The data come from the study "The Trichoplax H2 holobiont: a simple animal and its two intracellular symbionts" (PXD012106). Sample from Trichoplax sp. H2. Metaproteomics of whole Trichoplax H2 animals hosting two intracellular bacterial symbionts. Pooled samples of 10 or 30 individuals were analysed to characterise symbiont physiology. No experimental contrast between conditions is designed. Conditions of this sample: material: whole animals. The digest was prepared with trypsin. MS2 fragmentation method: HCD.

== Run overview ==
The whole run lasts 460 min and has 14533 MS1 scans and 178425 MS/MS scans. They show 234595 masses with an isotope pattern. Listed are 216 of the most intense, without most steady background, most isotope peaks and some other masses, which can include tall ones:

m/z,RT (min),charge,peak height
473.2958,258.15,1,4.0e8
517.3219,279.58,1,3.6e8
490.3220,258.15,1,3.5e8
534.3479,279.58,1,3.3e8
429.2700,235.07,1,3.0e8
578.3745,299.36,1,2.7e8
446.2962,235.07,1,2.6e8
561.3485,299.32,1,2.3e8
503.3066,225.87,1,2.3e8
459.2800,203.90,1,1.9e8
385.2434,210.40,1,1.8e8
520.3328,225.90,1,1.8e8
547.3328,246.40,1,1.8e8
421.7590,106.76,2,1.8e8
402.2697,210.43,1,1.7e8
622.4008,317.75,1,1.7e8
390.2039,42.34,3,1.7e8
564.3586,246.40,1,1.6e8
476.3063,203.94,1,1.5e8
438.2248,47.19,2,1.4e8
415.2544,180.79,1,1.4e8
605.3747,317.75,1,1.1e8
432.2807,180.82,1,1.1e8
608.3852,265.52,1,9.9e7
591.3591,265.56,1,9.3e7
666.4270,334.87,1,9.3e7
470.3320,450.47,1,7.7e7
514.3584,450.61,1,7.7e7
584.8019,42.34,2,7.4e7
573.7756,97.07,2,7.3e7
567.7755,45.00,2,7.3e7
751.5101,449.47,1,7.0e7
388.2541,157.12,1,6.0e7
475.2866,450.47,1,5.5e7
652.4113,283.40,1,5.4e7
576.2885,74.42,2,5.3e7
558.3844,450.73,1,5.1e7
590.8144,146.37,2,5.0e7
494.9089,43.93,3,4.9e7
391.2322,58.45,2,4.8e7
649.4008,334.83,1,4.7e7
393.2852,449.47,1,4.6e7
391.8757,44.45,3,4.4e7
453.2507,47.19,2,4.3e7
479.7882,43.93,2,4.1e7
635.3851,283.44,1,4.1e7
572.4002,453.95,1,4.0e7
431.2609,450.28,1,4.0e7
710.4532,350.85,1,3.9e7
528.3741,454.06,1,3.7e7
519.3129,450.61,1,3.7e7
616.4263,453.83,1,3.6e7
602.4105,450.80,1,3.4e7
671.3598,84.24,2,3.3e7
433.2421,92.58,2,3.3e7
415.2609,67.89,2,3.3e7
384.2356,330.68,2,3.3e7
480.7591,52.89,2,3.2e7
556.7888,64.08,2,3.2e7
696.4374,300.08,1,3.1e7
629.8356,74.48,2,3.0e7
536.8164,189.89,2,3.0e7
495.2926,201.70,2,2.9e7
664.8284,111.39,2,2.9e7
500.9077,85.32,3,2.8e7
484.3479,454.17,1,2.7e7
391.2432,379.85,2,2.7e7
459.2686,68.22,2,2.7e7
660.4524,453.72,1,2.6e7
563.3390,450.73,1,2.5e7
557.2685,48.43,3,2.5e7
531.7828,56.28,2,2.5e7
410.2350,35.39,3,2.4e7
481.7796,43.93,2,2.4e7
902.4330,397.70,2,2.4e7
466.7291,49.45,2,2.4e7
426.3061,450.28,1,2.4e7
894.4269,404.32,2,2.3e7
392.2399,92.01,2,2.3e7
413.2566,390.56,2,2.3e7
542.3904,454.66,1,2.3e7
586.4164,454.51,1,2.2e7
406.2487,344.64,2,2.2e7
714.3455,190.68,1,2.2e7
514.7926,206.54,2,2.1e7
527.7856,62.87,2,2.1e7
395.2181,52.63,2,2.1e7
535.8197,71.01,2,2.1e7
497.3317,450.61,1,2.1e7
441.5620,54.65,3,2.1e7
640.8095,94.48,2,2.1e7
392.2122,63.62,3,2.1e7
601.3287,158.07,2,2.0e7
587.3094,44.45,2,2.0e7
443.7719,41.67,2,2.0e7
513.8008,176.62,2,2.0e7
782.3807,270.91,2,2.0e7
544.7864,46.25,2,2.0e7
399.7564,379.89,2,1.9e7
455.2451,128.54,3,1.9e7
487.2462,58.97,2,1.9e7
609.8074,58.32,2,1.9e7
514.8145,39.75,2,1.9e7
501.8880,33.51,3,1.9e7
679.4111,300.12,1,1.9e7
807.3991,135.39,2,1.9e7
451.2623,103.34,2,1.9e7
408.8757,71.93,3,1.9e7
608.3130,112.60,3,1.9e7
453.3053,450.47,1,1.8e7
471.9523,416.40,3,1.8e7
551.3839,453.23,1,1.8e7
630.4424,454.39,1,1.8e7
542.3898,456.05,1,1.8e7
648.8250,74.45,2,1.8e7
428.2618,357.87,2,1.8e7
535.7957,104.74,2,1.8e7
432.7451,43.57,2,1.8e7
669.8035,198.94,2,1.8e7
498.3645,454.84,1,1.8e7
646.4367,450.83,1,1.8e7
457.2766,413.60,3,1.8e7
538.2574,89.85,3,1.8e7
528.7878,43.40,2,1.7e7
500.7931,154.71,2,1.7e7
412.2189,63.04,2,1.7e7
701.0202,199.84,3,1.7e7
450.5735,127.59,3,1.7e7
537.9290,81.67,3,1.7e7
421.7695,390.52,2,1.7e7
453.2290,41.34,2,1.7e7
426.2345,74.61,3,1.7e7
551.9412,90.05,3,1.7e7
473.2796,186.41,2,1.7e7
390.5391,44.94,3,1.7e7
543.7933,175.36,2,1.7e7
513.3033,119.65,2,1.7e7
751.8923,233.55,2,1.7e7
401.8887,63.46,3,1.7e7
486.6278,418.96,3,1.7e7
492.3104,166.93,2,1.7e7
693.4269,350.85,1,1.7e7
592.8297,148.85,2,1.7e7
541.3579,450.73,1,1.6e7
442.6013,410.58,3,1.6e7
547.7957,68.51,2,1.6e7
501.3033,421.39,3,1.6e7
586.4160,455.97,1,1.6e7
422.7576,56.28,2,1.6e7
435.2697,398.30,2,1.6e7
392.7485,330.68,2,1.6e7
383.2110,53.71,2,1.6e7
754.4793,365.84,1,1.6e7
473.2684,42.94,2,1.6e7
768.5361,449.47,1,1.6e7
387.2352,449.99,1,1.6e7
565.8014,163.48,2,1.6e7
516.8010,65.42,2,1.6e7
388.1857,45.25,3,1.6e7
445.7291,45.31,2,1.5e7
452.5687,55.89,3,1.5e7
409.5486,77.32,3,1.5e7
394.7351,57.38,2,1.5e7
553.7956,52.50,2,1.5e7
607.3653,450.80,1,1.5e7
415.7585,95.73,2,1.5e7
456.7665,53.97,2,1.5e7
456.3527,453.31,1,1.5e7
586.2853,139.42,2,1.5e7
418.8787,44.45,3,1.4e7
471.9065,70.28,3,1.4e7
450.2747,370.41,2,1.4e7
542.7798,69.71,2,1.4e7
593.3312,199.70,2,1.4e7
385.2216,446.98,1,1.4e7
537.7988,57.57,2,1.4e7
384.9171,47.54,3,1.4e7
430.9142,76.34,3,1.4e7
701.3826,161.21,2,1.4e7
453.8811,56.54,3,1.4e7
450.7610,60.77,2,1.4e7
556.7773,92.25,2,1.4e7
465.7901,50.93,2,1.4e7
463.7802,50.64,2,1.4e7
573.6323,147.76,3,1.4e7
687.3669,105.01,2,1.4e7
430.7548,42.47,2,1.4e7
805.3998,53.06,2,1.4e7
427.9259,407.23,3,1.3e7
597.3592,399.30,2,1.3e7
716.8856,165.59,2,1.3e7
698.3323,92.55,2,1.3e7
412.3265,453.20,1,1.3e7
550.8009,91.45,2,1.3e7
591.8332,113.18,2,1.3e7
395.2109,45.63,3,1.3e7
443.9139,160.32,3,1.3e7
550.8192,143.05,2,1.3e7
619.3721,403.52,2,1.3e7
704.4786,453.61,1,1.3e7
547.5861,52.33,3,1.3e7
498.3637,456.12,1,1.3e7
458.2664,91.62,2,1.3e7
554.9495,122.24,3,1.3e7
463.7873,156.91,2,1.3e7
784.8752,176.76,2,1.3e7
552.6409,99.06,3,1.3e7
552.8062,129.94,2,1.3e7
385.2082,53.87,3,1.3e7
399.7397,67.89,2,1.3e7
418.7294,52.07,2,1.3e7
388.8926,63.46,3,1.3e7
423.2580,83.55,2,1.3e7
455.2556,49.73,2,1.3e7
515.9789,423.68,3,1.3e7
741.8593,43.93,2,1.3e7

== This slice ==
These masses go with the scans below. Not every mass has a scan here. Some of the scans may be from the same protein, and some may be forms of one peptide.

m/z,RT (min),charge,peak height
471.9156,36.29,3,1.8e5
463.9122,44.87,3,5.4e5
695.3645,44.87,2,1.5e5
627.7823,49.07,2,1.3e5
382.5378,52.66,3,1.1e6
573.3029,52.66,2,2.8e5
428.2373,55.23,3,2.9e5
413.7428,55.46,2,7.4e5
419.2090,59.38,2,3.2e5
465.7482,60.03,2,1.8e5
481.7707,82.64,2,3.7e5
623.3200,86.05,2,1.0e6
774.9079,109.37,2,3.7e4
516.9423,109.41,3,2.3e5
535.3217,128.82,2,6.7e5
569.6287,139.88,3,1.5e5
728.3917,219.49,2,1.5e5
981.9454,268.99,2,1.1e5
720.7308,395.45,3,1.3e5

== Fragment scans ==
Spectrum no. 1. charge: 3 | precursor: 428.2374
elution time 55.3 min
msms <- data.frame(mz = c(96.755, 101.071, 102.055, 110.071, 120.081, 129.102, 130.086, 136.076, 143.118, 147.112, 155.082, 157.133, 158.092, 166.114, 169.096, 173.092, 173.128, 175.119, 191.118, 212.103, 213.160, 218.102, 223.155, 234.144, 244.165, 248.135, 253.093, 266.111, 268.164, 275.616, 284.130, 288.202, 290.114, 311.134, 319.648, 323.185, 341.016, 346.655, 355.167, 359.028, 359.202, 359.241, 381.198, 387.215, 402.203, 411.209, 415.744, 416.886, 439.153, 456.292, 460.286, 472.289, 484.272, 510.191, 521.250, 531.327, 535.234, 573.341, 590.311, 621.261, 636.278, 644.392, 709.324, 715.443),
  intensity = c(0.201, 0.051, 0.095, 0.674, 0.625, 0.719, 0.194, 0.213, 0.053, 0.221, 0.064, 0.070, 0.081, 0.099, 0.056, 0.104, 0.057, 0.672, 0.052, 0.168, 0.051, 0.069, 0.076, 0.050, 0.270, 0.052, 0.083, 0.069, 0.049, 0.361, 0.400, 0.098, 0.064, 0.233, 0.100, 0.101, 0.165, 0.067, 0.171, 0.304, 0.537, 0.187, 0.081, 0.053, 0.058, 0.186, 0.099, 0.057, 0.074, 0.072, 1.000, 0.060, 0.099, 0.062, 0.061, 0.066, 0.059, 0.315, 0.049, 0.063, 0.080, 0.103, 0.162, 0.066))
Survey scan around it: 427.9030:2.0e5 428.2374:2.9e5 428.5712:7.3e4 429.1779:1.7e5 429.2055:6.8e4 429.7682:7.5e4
Interpreted peaks: none
Proposed peptide: unknown

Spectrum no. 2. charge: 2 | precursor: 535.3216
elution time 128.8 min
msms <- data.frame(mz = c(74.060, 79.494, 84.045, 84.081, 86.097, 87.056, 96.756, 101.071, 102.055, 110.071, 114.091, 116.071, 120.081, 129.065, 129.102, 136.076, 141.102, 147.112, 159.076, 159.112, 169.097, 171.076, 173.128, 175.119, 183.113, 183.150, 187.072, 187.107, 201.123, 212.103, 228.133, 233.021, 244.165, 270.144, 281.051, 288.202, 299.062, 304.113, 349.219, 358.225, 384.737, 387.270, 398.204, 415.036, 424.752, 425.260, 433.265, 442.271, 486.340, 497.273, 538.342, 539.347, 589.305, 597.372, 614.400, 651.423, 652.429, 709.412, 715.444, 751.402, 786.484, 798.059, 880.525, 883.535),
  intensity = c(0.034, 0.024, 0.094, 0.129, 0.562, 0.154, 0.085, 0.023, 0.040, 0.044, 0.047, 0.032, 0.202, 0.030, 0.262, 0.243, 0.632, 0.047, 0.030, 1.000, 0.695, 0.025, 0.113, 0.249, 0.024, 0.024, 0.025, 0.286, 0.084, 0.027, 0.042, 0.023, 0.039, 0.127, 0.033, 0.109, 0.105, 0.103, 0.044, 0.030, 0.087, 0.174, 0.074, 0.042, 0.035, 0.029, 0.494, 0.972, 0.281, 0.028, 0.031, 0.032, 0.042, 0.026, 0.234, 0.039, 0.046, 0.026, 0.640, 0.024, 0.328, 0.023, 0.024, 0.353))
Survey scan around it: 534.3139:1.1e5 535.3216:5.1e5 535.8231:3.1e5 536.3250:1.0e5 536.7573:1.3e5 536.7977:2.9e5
Interpreted peaks: a2+ = 159.112, y8++ = 442.271, b2-H2O+ = 169.097, y6+ = 715.444, imm L/I = 86.097, y8-H2O++ = 433.265, y8+ = 883.535, y7+ = 786.484, b2+ = 187.107, y4+ = 486.340, y1+ = 175.119, y5+ = 614.400, y3+ = 387.270, internal-PAT = 270.144, y2+ = 288.202, imm Q-NH3 = 84.045, y7-H2O++ = 384.737, internal-PATQ = 398.204, y6-H2O++ = 349.219, internal-QV = 228.133, imm T = 74.060, y6++ = 358.225, internal-PATQV = 497.273, y5-NH3+ = 597.372, imm Q = 101.071
Proposed peptide: SVPATQVVLR, 99%
From: Solute carrier organic anion transporter family member (TRIADDRAFT_11246, B3RLK5, Trichoplax adhaerens)

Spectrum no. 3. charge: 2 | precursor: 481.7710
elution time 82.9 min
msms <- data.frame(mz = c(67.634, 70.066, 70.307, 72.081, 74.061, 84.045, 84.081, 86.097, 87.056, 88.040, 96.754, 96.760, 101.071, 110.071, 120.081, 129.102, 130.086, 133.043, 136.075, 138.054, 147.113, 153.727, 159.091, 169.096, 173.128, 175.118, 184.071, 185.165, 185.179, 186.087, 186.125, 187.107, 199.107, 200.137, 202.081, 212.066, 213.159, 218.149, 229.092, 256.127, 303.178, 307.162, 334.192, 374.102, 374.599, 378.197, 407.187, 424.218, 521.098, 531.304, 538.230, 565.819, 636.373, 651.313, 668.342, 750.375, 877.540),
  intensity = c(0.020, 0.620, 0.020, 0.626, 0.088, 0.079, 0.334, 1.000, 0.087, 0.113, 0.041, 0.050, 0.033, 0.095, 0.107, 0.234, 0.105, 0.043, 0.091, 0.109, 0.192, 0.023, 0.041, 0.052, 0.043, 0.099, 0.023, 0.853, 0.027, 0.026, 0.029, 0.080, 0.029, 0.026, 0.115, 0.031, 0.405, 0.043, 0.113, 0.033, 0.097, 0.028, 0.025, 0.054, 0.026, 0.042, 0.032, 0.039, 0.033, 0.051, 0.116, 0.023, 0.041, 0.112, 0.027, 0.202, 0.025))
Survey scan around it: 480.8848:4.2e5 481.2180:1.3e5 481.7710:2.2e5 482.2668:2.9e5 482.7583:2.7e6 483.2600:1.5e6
Interpreted peaks: imm L/I = 86.097, a2+ = 185.165, imm V = 72.081, b2+ = 213.159, imm K-NH3 = 84.081, y1-H2O+ = 129.102, y7+ = 750.375, y1+ = 147.113, y5+ = 538.230, y6+ = 651.313, y1-NH3+ = 130.086, y2-NH3+ = 187.107, imm C(cam) = 133.043, y4+ = 378.197, y2-H2O+ = 186.125
Proposed peptide: VIVIC(+57.02)SSGK, 99%
From: Enoyl-CoA hydratase domain-containing protein 3, mitochondrial (TRIADDRAFT_27938, B3S2A5, Trichoplax adhaerens)

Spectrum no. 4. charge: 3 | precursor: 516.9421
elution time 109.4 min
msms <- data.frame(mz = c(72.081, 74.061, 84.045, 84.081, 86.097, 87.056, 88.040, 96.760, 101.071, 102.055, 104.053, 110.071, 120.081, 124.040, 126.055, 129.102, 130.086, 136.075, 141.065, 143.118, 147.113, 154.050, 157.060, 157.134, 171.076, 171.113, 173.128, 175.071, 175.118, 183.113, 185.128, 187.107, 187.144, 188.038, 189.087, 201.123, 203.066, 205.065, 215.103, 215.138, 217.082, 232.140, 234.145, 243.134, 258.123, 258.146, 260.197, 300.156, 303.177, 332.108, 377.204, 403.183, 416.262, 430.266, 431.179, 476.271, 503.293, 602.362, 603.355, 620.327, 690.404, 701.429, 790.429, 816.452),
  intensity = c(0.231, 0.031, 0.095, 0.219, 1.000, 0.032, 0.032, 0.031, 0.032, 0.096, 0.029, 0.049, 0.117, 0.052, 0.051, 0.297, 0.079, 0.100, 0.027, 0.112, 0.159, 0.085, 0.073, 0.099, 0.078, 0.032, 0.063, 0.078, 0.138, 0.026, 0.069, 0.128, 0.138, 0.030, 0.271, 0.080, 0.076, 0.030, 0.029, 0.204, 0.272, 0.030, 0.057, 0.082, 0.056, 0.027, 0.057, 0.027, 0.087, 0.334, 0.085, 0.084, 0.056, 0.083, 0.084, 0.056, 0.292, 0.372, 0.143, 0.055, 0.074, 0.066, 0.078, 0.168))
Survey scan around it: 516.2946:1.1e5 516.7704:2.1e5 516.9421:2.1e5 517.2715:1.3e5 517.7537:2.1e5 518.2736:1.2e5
Interpreted peaks: imm L/I = 86.097, y1-H2O+ = 129.102, imm V = 72.081, imm K-NH3 = 84.081, y1+ = 147.113, imm E = 102.055, imm E-H2O = 84.045, y3+ = 377.204, y1-NH3+ = 130.086, a2+ = 175.071, b2+ = 203.066, y6+ = 690.404, y4+ = 476.271, imm D = 88.040, imm Q = 101.071, y1++ = 74.061, y2-H2O+ = 258.146
Proposed peptide: SDSAKQELTLVTEK, 90%
From: Enoyl-CoA hydratase domain-containing protein 3, mitochondrial (TRIADDRAFT_27938, B3S2A5, Trichoplax adhaerens)
Apparently also in the isolation window: SEDVVSIAGR (2+), giving y1+ = 175.118, b2+ = 217.082, y2+ = 232.140, y3+ = 303.177, b3+ = 332.108, y4+ = 416.262, b4+ = 431.179, y5+ = 503.293, y6+ = 602.362, y7+ = 701.429, y8+ = 816.452

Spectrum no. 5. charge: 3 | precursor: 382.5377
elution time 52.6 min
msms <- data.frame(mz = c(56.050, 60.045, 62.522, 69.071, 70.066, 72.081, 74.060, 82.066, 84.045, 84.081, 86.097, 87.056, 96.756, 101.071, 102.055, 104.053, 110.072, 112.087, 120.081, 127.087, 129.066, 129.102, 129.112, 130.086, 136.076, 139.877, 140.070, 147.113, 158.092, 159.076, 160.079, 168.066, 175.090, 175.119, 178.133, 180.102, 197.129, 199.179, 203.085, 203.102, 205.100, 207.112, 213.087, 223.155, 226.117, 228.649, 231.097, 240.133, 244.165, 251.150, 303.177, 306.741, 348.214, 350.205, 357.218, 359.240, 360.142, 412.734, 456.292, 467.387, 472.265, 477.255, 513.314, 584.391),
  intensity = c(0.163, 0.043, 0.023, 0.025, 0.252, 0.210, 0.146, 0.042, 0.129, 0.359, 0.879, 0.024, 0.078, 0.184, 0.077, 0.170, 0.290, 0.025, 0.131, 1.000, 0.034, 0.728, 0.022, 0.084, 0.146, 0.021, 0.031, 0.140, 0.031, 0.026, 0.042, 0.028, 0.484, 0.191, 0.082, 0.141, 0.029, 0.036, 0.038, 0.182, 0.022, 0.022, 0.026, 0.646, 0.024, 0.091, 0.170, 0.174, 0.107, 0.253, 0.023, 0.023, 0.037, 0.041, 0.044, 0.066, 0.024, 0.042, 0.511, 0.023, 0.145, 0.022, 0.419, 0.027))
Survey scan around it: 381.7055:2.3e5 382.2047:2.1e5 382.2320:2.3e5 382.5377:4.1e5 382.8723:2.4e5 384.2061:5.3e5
Interpreted peaks: imm L/I = 86.097, y4+ = 456.292, a2+ = 175.090, imm K-NH3 = 84.081, imm P = 70.066, y1+ = 175.119, imm M = 104.053, imm T = 74.060, y8++ = 472.265, imm E-H2O = 84.045, y4++ = 228.649, imm E = 102.055, y3+ = 359.240, y6++ = 357.218, y7-H2O++ = 412.734, b2+ = 203.085, y6-H2O++ = 348.214, y1-NH3+ = 158.092, y5+ = 584.391, imm R-NH3 = 112.087, internal-TEE = 360.142, imm R = 129.112
Proposed peptide: AMTEEKPALR, 99%
From: Retinol dehydrogenase (TRIADDRAFT_5213, B3RJ91, Trichoplax adhaerens)

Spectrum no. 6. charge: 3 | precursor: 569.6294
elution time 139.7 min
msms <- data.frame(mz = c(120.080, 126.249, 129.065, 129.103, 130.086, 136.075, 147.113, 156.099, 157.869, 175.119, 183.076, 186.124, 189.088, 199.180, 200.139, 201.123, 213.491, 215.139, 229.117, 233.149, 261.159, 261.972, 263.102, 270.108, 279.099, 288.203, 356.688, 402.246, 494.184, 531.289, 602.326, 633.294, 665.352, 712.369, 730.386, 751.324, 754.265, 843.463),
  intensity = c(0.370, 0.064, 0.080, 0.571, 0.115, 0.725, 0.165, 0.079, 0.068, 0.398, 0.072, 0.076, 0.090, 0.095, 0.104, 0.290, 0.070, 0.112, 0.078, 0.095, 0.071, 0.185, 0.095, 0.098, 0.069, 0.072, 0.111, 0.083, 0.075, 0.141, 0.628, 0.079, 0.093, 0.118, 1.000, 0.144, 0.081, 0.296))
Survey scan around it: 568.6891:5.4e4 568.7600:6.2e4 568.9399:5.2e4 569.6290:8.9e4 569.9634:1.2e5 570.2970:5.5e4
Interpreted peaks: y6+ = 730.386, imm Y = 136.075, y5+ = 602.326, y1+ = 175.119, y7+ = 843.463, b6+ = 751.324, y4+ = 531.289, y6-H2O+ = 712.369, y6-H2O++ = 356.688, y3+ = 402.246, y2+ = 288.203
Proposed peptide: EKSEYNIIQAENIR, 99%
From: F-BAR domain-containing protein (TRIADDRAFT_55951, B3RTJ9, Trichoplax adhaerens)

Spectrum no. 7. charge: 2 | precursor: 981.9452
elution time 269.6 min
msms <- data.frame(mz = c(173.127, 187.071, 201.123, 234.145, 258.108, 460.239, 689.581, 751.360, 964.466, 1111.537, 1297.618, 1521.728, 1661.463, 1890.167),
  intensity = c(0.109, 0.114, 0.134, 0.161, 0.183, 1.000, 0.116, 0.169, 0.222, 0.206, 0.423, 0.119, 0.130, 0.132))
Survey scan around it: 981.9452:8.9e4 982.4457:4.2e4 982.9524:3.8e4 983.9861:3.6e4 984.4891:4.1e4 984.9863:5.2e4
Interpreted peaks: y4+ = 460.239, y11+ = 1297.618, y9+ = 964.466, y10+ = 1111.537, y6+ = 751.360, y2+ = 234.145, b2+ = 187.071
Proposed peptide: DATTNYWFGGVYQPESK, 90%
From: Uncharacterized protein (TRIADDRAFT_59872, B3S6N8, Trichoplax adhaerens)

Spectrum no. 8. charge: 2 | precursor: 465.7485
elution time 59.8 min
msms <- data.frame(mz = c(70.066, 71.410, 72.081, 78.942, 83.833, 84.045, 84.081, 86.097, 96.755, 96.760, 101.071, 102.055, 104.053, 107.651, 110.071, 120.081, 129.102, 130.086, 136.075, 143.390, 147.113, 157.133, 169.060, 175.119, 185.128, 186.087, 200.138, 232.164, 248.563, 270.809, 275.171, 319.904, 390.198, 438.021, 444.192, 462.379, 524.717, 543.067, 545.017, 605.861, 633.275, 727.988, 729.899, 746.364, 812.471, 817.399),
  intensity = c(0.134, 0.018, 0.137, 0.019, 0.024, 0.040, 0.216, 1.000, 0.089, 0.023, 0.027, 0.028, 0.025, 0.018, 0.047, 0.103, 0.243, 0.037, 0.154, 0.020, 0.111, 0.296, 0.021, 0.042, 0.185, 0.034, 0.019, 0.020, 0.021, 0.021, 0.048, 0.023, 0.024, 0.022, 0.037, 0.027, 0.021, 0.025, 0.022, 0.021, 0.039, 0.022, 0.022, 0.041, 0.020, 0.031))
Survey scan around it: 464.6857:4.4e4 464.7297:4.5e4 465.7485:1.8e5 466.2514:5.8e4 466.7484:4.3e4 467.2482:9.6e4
Interpreted peaks: imm L/I = 86.097, a2+ = 157.133, y1-H2O+ = 129.102, imm K-NH3 = 84.081, b2+ = 185.128, y1+ = 147.113, y2+ = 275.171, y6+ = 746.364, imm Q-NH3 = 84.045, y1-NH3+ = 130.086, y7+ = 817.399, imm Q = 101.071, y3+ = 390.198
Proposed peptide: LALDQDQK, 99%
From: Retinol dehydrogenase (TRIADDRAFT_5213, B3RJ91, Trichoplax adhaerens)

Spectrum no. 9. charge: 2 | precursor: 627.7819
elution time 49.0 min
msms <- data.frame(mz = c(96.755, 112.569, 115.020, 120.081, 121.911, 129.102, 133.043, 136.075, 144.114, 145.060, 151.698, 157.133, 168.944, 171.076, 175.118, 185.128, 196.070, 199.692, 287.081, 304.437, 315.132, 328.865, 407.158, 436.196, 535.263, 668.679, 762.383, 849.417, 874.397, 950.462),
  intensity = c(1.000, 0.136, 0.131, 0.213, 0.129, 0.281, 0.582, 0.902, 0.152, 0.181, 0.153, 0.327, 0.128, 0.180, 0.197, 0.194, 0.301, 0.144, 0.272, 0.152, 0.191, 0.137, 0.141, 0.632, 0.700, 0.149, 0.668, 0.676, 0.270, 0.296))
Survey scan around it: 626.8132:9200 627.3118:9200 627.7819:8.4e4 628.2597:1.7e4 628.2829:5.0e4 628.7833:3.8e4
Interpreted peaks: y4+ = 535.263, y7+ = 849.417, y6+ = 762.383, y3+ = 436.196, imm C(cam) = 133.043, y8+ = 950.462, b3-H2O+ = 287.081, y1+ = 175.118, b2+ = 145.060
Proposed peptide: GSC(+57.02)TSQVVC(+57.02)TR, 99%
From: Uncharacterized protein (TRIADDRAFT_57837, B3S1P6, Trichoplax adhaerens)

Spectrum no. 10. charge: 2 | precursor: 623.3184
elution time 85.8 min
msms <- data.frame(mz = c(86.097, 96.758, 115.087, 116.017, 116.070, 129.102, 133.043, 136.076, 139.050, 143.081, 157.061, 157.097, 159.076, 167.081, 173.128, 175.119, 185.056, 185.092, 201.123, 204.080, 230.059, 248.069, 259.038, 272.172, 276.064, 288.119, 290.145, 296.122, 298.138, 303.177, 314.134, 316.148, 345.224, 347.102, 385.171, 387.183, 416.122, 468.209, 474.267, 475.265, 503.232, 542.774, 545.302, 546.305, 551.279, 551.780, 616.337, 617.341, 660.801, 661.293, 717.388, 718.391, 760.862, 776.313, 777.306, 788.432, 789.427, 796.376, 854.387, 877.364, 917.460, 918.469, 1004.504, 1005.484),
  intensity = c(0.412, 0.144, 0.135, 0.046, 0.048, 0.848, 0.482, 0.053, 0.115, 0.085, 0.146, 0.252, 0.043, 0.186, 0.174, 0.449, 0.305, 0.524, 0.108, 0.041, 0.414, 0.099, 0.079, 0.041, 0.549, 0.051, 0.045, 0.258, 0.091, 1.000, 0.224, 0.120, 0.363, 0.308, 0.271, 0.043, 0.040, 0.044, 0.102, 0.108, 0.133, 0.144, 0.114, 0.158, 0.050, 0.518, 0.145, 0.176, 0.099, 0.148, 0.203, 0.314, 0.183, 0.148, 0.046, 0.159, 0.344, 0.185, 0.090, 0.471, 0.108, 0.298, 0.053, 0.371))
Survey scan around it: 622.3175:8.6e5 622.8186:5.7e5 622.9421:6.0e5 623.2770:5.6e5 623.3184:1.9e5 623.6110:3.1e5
Interpreted peaks: none
Proposed peptide: unknown
Several fragments fit a peptide of similar m/z: AAPSEATAAAIDR (2+), giving b2+ = 143.081, y1+ = 175.119, y2+ = 290.145, y4+ = 474.267, y5+ = 545.302, y6+ = 616.337, y7+ = 717.388, y10+ = 1004.504

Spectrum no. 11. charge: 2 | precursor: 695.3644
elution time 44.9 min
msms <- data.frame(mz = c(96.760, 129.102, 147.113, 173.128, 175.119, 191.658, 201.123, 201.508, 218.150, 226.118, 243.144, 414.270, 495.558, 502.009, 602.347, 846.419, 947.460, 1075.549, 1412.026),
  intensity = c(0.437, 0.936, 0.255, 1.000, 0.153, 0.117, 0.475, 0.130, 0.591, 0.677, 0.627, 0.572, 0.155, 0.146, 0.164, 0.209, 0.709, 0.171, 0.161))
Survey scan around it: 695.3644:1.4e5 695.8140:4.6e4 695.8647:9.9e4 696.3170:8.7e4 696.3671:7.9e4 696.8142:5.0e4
Interpreted peaks: a2+ = 173.128, y1-H2O+ = 129.102, y9+ = 947.460, internal-NK = 243.144, y2+ = 218.150, y4+ = 414.270, b2+ = 201.123, y1+ = 147.113, y8+ = 846.419, y10+ = 1075.549, y6+ = 602.347
Proposed peptide: SLNKTEDSTPVAK, 99%
From: Cohesin subunit SA-3 (TRIADDRAFT_55216, B3RUA7, Trichoplax adhaerens)

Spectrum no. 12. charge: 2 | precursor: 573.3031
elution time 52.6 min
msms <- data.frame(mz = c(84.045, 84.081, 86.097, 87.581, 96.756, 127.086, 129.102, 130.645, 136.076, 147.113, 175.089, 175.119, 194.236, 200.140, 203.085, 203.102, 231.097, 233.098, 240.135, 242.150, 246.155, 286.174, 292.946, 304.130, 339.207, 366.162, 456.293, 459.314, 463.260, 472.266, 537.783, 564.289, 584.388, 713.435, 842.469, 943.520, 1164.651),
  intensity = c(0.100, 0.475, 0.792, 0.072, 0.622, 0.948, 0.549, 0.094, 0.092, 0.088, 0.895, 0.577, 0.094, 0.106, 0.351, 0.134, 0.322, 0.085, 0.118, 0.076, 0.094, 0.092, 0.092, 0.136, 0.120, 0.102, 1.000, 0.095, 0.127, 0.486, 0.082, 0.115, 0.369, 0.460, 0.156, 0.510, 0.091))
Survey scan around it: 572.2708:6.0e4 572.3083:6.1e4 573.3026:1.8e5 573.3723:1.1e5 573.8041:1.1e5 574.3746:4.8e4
The same neutral mass as scan 5, at another charge and at about the same time. The peaks in common include that scan's b2+, y1+, y4+, y5+ and y8++.
Interpreted peaks: y4+ = 456.293, a2+ = 175.089, imm L/I = 86.097, y1+ = 175.119, y8+ = 943.520, y8++ = 472.266, imm K-NH3 = 84.081, y6+ = 713.435, y5+ = 584.388, b2+ = 203.085, internal-TE = 231.097, y7+ = 842.469, b3+ = 304.130, internal-TE-CO = 203.102, y8-H2O++ = 463.260, prec-H2O++ = 564.289, imm E-H2O = 84.045, y9++ = 537.783
Proposed peptide: AMTEEKPALR, 99%
From: Retinol dehydrogenase (TRIADDRAFT_5213, B3RJ91, Trichoplax adhaerens)

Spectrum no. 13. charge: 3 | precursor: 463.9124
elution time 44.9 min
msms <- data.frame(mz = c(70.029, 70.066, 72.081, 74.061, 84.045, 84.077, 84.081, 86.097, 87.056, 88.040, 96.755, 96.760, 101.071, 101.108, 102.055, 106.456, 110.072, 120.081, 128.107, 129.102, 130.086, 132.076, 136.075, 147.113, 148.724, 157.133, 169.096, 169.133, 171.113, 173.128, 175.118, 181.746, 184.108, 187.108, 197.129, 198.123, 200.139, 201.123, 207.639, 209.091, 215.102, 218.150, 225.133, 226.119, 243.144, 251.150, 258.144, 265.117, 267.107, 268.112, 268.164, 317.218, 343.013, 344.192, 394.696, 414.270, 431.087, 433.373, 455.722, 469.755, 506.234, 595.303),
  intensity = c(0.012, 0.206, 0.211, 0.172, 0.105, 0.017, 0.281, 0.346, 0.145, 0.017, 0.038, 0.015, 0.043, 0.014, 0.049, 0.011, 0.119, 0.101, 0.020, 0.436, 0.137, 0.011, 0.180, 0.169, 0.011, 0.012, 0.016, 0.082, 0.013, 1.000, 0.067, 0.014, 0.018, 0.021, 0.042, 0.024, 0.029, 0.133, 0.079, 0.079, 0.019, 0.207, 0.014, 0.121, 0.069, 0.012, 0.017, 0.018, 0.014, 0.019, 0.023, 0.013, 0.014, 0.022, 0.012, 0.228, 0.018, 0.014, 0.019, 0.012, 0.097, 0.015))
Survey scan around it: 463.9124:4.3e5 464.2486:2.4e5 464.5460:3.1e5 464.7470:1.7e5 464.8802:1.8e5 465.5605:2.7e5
The same neutral mass as scan 11, at another charge and at about the same time. Recurring here: that scan's b2+, y1+, y2+ and y4+.
Interpreted peaks: a2+ = 173.128, y1-H2O+ = 129.102, imm L/I = 86.097, imm K-NH3 = 84.081, y4+ = 414.270, imm V = 72.081, y2+ = 218.150, imm P = 70.066, y1++ = 74.061, y1+ = 147.113, imm N = 87.056, y1-NH3+ = 130.086, b2+ = 201.123, imm E-H2O = 84.045, internal-PV-CO = 169.133, y4++ = 207.639, internal-NK = 243.144, imm E = 102.055, internal-PV = 197.129, y2-H2O+ = 200.139, internal-PVA = 268.164, internal-NKT = 344.192, imm D = 88.040, y11++ = 595.303, imm K = 101.108, internal-VA = 171.113, y3+ = 317.218, b7++ = 394.696
Proposed peptide: SLNKTEDSTPVAK, 99%
From: Cohesin subunit SA-3 (TRIADDRAFT_55216, B3RUA7, Trichoplax adhaerens)

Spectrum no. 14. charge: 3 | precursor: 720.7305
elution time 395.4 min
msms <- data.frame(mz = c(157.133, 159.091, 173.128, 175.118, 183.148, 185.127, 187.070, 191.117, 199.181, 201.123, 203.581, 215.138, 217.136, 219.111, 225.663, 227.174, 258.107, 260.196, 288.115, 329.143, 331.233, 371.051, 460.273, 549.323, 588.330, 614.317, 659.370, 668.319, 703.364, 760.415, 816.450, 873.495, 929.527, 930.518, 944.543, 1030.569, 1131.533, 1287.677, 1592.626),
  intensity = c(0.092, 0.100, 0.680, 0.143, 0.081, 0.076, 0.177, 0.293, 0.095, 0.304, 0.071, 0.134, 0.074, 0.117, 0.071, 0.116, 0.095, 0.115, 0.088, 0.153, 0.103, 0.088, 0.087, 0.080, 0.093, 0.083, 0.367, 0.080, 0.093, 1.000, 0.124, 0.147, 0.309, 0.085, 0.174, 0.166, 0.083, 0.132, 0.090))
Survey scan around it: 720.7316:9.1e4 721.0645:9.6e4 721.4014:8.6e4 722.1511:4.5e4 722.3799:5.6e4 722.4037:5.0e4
Interpreted peaks: y7+ = 760.415, y6+ = 659.370, b8+ = 929.527, internal-GE = 187.070, y9+ = 944.543, b9+ = 1030.569, internal-AQE = 329.143, y8+ = 873.495, internal-LT = 215.138, b12+ = 1287.677, b7+ = 816.450, internal-LL = 227.174, y2+ = 260.196, y3+ = 331.233, internal-QE = 258.107, internal-LL-CO = 199.181, b6+ = 703.364, y5+ = 588.330, internal-LA-CO = 157.133, y4+ = 460.273, internal-LA = 185.127
Proposed peptide: KLAMQMLLTGEAITAQEALK, 99%
From: Enoyl-CoA hydratase domain-containing protein 3, mitochondrial (TRIADDRAFT_27938, B3S2A5, Trichoplax adhaerens)

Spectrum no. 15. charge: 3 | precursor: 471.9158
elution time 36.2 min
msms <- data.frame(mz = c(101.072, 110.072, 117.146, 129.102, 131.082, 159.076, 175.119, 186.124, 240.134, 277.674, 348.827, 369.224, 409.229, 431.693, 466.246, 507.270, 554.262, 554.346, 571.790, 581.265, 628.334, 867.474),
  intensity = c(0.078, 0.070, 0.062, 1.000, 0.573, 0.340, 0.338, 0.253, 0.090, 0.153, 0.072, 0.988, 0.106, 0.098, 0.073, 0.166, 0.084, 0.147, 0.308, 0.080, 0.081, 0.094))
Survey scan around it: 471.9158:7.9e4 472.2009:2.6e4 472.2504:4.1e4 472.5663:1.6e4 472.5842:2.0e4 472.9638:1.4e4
Interpreted peaks: y3+ = 369.224, a2+ = 131.082, b2+ = 159.076, y1+ = 175.119, b11++ = 571.790, internal-GK = 186.124, y9++ = 507.270, y5++ = 277.674, y5+ = 554.346, y11++ = 628.334, prec-NH3+++ = 466.246
Proposed peptide: SAIEKESDGKPPR, 99%
From: Enoyl-CoA hydratase domain-containing protein 3, mitochondrial (TRIADDRAFT_27938, B3S2A5, Trichoplax adhaerens)

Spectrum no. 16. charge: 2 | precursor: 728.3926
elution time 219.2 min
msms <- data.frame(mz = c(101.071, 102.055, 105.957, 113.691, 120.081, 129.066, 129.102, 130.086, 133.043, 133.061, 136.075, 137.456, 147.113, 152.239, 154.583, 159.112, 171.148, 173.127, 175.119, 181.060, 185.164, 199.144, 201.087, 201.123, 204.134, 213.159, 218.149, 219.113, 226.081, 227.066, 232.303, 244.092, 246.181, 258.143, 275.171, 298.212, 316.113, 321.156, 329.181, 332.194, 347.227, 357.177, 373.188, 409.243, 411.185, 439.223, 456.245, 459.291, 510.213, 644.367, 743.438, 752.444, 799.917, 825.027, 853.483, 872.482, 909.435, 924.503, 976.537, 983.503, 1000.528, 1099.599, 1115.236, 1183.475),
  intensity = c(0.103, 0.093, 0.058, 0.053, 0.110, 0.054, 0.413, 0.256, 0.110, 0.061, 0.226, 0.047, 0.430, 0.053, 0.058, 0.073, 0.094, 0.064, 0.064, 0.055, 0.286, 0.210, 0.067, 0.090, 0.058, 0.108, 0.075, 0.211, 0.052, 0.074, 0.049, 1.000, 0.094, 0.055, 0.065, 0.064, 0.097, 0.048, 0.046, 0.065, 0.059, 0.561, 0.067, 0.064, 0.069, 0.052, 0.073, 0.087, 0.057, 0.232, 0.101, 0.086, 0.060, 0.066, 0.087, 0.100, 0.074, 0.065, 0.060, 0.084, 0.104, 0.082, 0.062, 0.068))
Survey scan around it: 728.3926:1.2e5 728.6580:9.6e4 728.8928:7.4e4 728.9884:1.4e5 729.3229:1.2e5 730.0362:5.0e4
Interpreted peaks: b2+ = 244.092, b3+ = 357.177, y1+ = 147.113, y1-H2O+ = 129.102, internal-LV-CO = 185.164, y1-NH3+ = 130.086, y6+ = 644.367, internal-LV = 213.159, imm Q = 101.071, y7+ = 743.438, y8+ = 872.482, imm E = 102.055, y4+ = 459.291, y9-NH3+ = 983.503, y10+ = 1099.599, b2-NH3+ = 227.066, b4+ = 456.245, y2+ = 275.171, y2-NH3+ = 258.143, b2-H2O+ = 226.081, b4-NH3+ = 439.223, a3+ = 329.181
Proposed peptide: DQLVQEVGQALQK, 99%
From: Retinol dehydrogenase (TRIADDRAFT_5213, B3RJ91, Trichoplax adhaerens)

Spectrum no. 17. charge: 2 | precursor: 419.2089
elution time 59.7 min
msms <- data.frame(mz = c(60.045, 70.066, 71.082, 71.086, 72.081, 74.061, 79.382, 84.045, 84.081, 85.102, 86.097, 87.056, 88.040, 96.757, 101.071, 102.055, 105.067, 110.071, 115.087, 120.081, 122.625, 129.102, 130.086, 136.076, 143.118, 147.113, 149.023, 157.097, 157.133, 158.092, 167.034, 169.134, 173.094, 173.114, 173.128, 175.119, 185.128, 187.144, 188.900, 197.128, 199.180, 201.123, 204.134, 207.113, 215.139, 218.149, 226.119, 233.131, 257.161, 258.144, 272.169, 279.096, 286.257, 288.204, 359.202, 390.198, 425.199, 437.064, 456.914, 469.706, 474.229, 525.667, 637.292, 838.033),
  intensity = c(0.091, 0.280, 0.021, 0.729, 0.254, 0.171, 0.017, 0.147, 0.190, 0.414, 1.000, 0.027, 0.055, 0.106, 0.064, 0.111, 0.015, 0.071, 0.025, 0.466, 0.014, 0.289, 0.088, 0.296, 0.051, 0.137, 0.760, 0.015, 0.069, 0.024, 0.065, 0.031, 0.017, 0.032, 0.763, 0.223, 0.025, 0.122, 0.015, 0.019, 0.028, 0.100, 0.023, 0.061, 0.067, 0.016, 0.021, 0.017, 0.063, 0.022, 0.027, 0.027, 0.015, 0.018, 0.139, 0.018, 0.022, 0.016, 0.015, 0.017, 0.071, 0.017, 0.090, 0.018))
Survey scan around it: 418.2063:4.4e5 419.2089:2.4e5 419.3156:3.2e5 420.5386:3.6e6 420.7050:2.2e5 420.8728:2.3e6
Interpreted peaks: imm L/I = 86.097, a2+ = 173.128, imm Y = 136.076, imm P = 70.066, y1+ = 175.119, y3+ = 359.202, b2+ = 201.123, a1+ = 60.045, y5+ = 637.292, y4+ = 474.229, imm D = 88.040, y2+ = 272.169, y1-NH3+ = 158.092
Proposed peptide: SIYDSPR, 98%
From: Uncharacterized protein (TRIADDRAFT_59872, B3S6N8, Trichoplax adhaerens)

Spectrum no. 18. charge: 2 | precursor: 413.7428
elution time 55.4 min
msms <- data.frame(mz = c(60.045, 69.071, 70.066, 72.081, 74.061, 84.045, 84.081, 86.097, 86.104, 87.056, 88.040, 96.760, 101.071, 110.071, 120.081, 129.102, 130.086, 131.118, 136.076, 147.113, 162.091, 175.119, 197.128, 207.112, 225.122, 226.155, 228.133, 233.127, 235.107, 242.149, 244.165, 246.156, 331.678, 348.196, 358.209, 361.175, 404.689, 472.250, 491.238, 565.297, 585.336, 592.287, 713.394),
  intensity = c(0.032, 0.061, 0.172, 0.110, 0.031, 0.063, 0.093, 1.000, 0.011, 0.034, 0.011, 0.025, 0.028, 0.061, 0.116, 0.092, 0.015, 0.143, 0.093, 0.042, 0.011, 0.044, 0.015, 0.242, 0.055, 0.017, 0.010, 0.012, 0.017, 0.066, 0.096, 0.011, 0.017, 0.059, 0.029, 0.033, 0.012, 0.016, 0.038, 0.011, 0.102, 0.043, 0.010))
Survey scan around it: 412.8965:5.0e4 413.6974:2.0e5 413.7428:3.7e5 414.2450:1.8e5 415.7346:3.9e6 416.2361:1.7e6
Interpreted peaks: imm L/I = 86.097, imm P = 70.066, y5+ = 585.336, y2+ = 244.165, imm K-NH3 = 84.081, y1-H2O+ = 129.102, b2+ = 242.149, imm Q-NH3 = 84.045, b2-NH3+ = 225.122, y1+ = 147.113, imm N = 87.056, y3+ = 358.209, imm Q = 101.071, y2-H2O+ = 226.155, y4+ = 472.250, y1-NH3+ = 130.086, y6+ = 713.394, internal-LN = 228.133
Proposed peptide: IQLNNPK, 99%
From: Enoyl-CoA hydratase domain-containing protein 3, mitochondrial (TRIADDRAFT_27938, B3S2A5, Trichoplax adhaerens)

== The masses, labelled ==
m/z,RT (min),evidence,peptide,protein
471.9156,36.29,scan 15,SAIEKESDGKPPR,"Enoyl-CoA hydratase domain-containing protein 3, mitochondrial (B3S2A5)"
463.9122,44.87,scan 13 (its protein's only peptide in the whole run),SLNKTEDSTPVAK,Cohesin subunit SA-3 (B3RUA7) (rests on one peptide)
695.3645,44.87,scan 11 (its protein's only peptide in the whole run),SLNKTEDSTPVAK,Cohesin subunit SA-3 (B3RUA7) (rests on one peptide)
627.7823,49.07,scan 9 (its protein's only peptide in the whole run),GSC(+57.02)TSQVVC(+57.02)TR,Uncharacterized protein (B3S1P6) (rests on one peptide)
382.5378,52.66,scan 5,AMTEEKPALR,Retinol dehydrogenase (B3RJ91)
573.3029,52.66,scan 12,AMTEEKPALR,Retinol dehydrogenase (B3RJ91)
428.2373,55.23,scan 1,unknown,-
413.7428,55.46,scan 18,IQLNNPK,"Enoyl-CoA hydratase domain-containing protein 3, mitochondrial (B3S2A5)"
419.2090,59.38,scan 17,SIYDSPR,Uncharacterized protein (B3S6N8)
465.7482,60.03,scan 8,LALDQDQK,Retinol dehydrogenase (B3RJ91)
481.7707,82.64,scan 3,VIVIC(+57.02)SSGK,"Enoyl-CoA hydratase domain-containing protein 3, mitochondrial (B3S2A5)"
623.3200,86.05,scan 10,unknown,-
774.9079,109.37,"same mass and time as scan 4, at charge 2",SDSAKQELTLVTEK,"Enoyl-CoA hydratase domain-containing protein 3, mitochondrial (B3S2A5)"
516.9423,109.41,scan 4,SDSAKQELTLVTEK,"Enoyl-CoA hydratase domain-containing protein 3, mitochondrial (B3S2A5)"
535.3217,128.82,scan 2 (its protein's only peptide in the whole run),SVPATQVVLR,Solute carrier organic anion transporter family member (B3RLK5) (rests on one peptide)
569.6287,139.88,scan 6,EKSEYNIIQAENIR,F-BAR domain-containing protein (B3RTJ9)
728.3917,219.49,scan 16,DQLVQEVGQALQK,Retinol dehydrogenase (B3RJ91)
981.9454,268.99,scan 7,DATTNYWFGGVYQPESK,Uncharacterized protein (B3S6N8)
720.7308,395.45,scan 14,KLAMQMLLTGEAITAQEALK,"Enoyl-CoA hydratase domain-containing protein 3, mitochondrial (B3S2A5)"

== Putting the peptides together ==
- Scans 3, 4, 14, 15 and 18: 5 peptides of Enoyl-CoA hydratase domain-containing protein 3, mitochondrial (TRIADDRAFT_27938, B3S2A5, Trichoplax adhaerens). These scans cover residues 2-15, 21-27, 42-63 and 159-178 of its 262 residues.
- Scans 5, 8, 12 and 16: 3 peptides of Retinol dehydrogenase (TRIADDRAFT_5213, B3RJ91, Trichoplax adhaerens). These scans cover residues 18-25, 39-51 and 242-251 of its 271 residues.
- Scans 7 and 17: 2 peptides of Uncharacterized protein (TRIADDRAFT_59872, B3S6N8, Trichoplax adhaerens). These scans cover residues 130-136 and 253-269 of its 276 residues.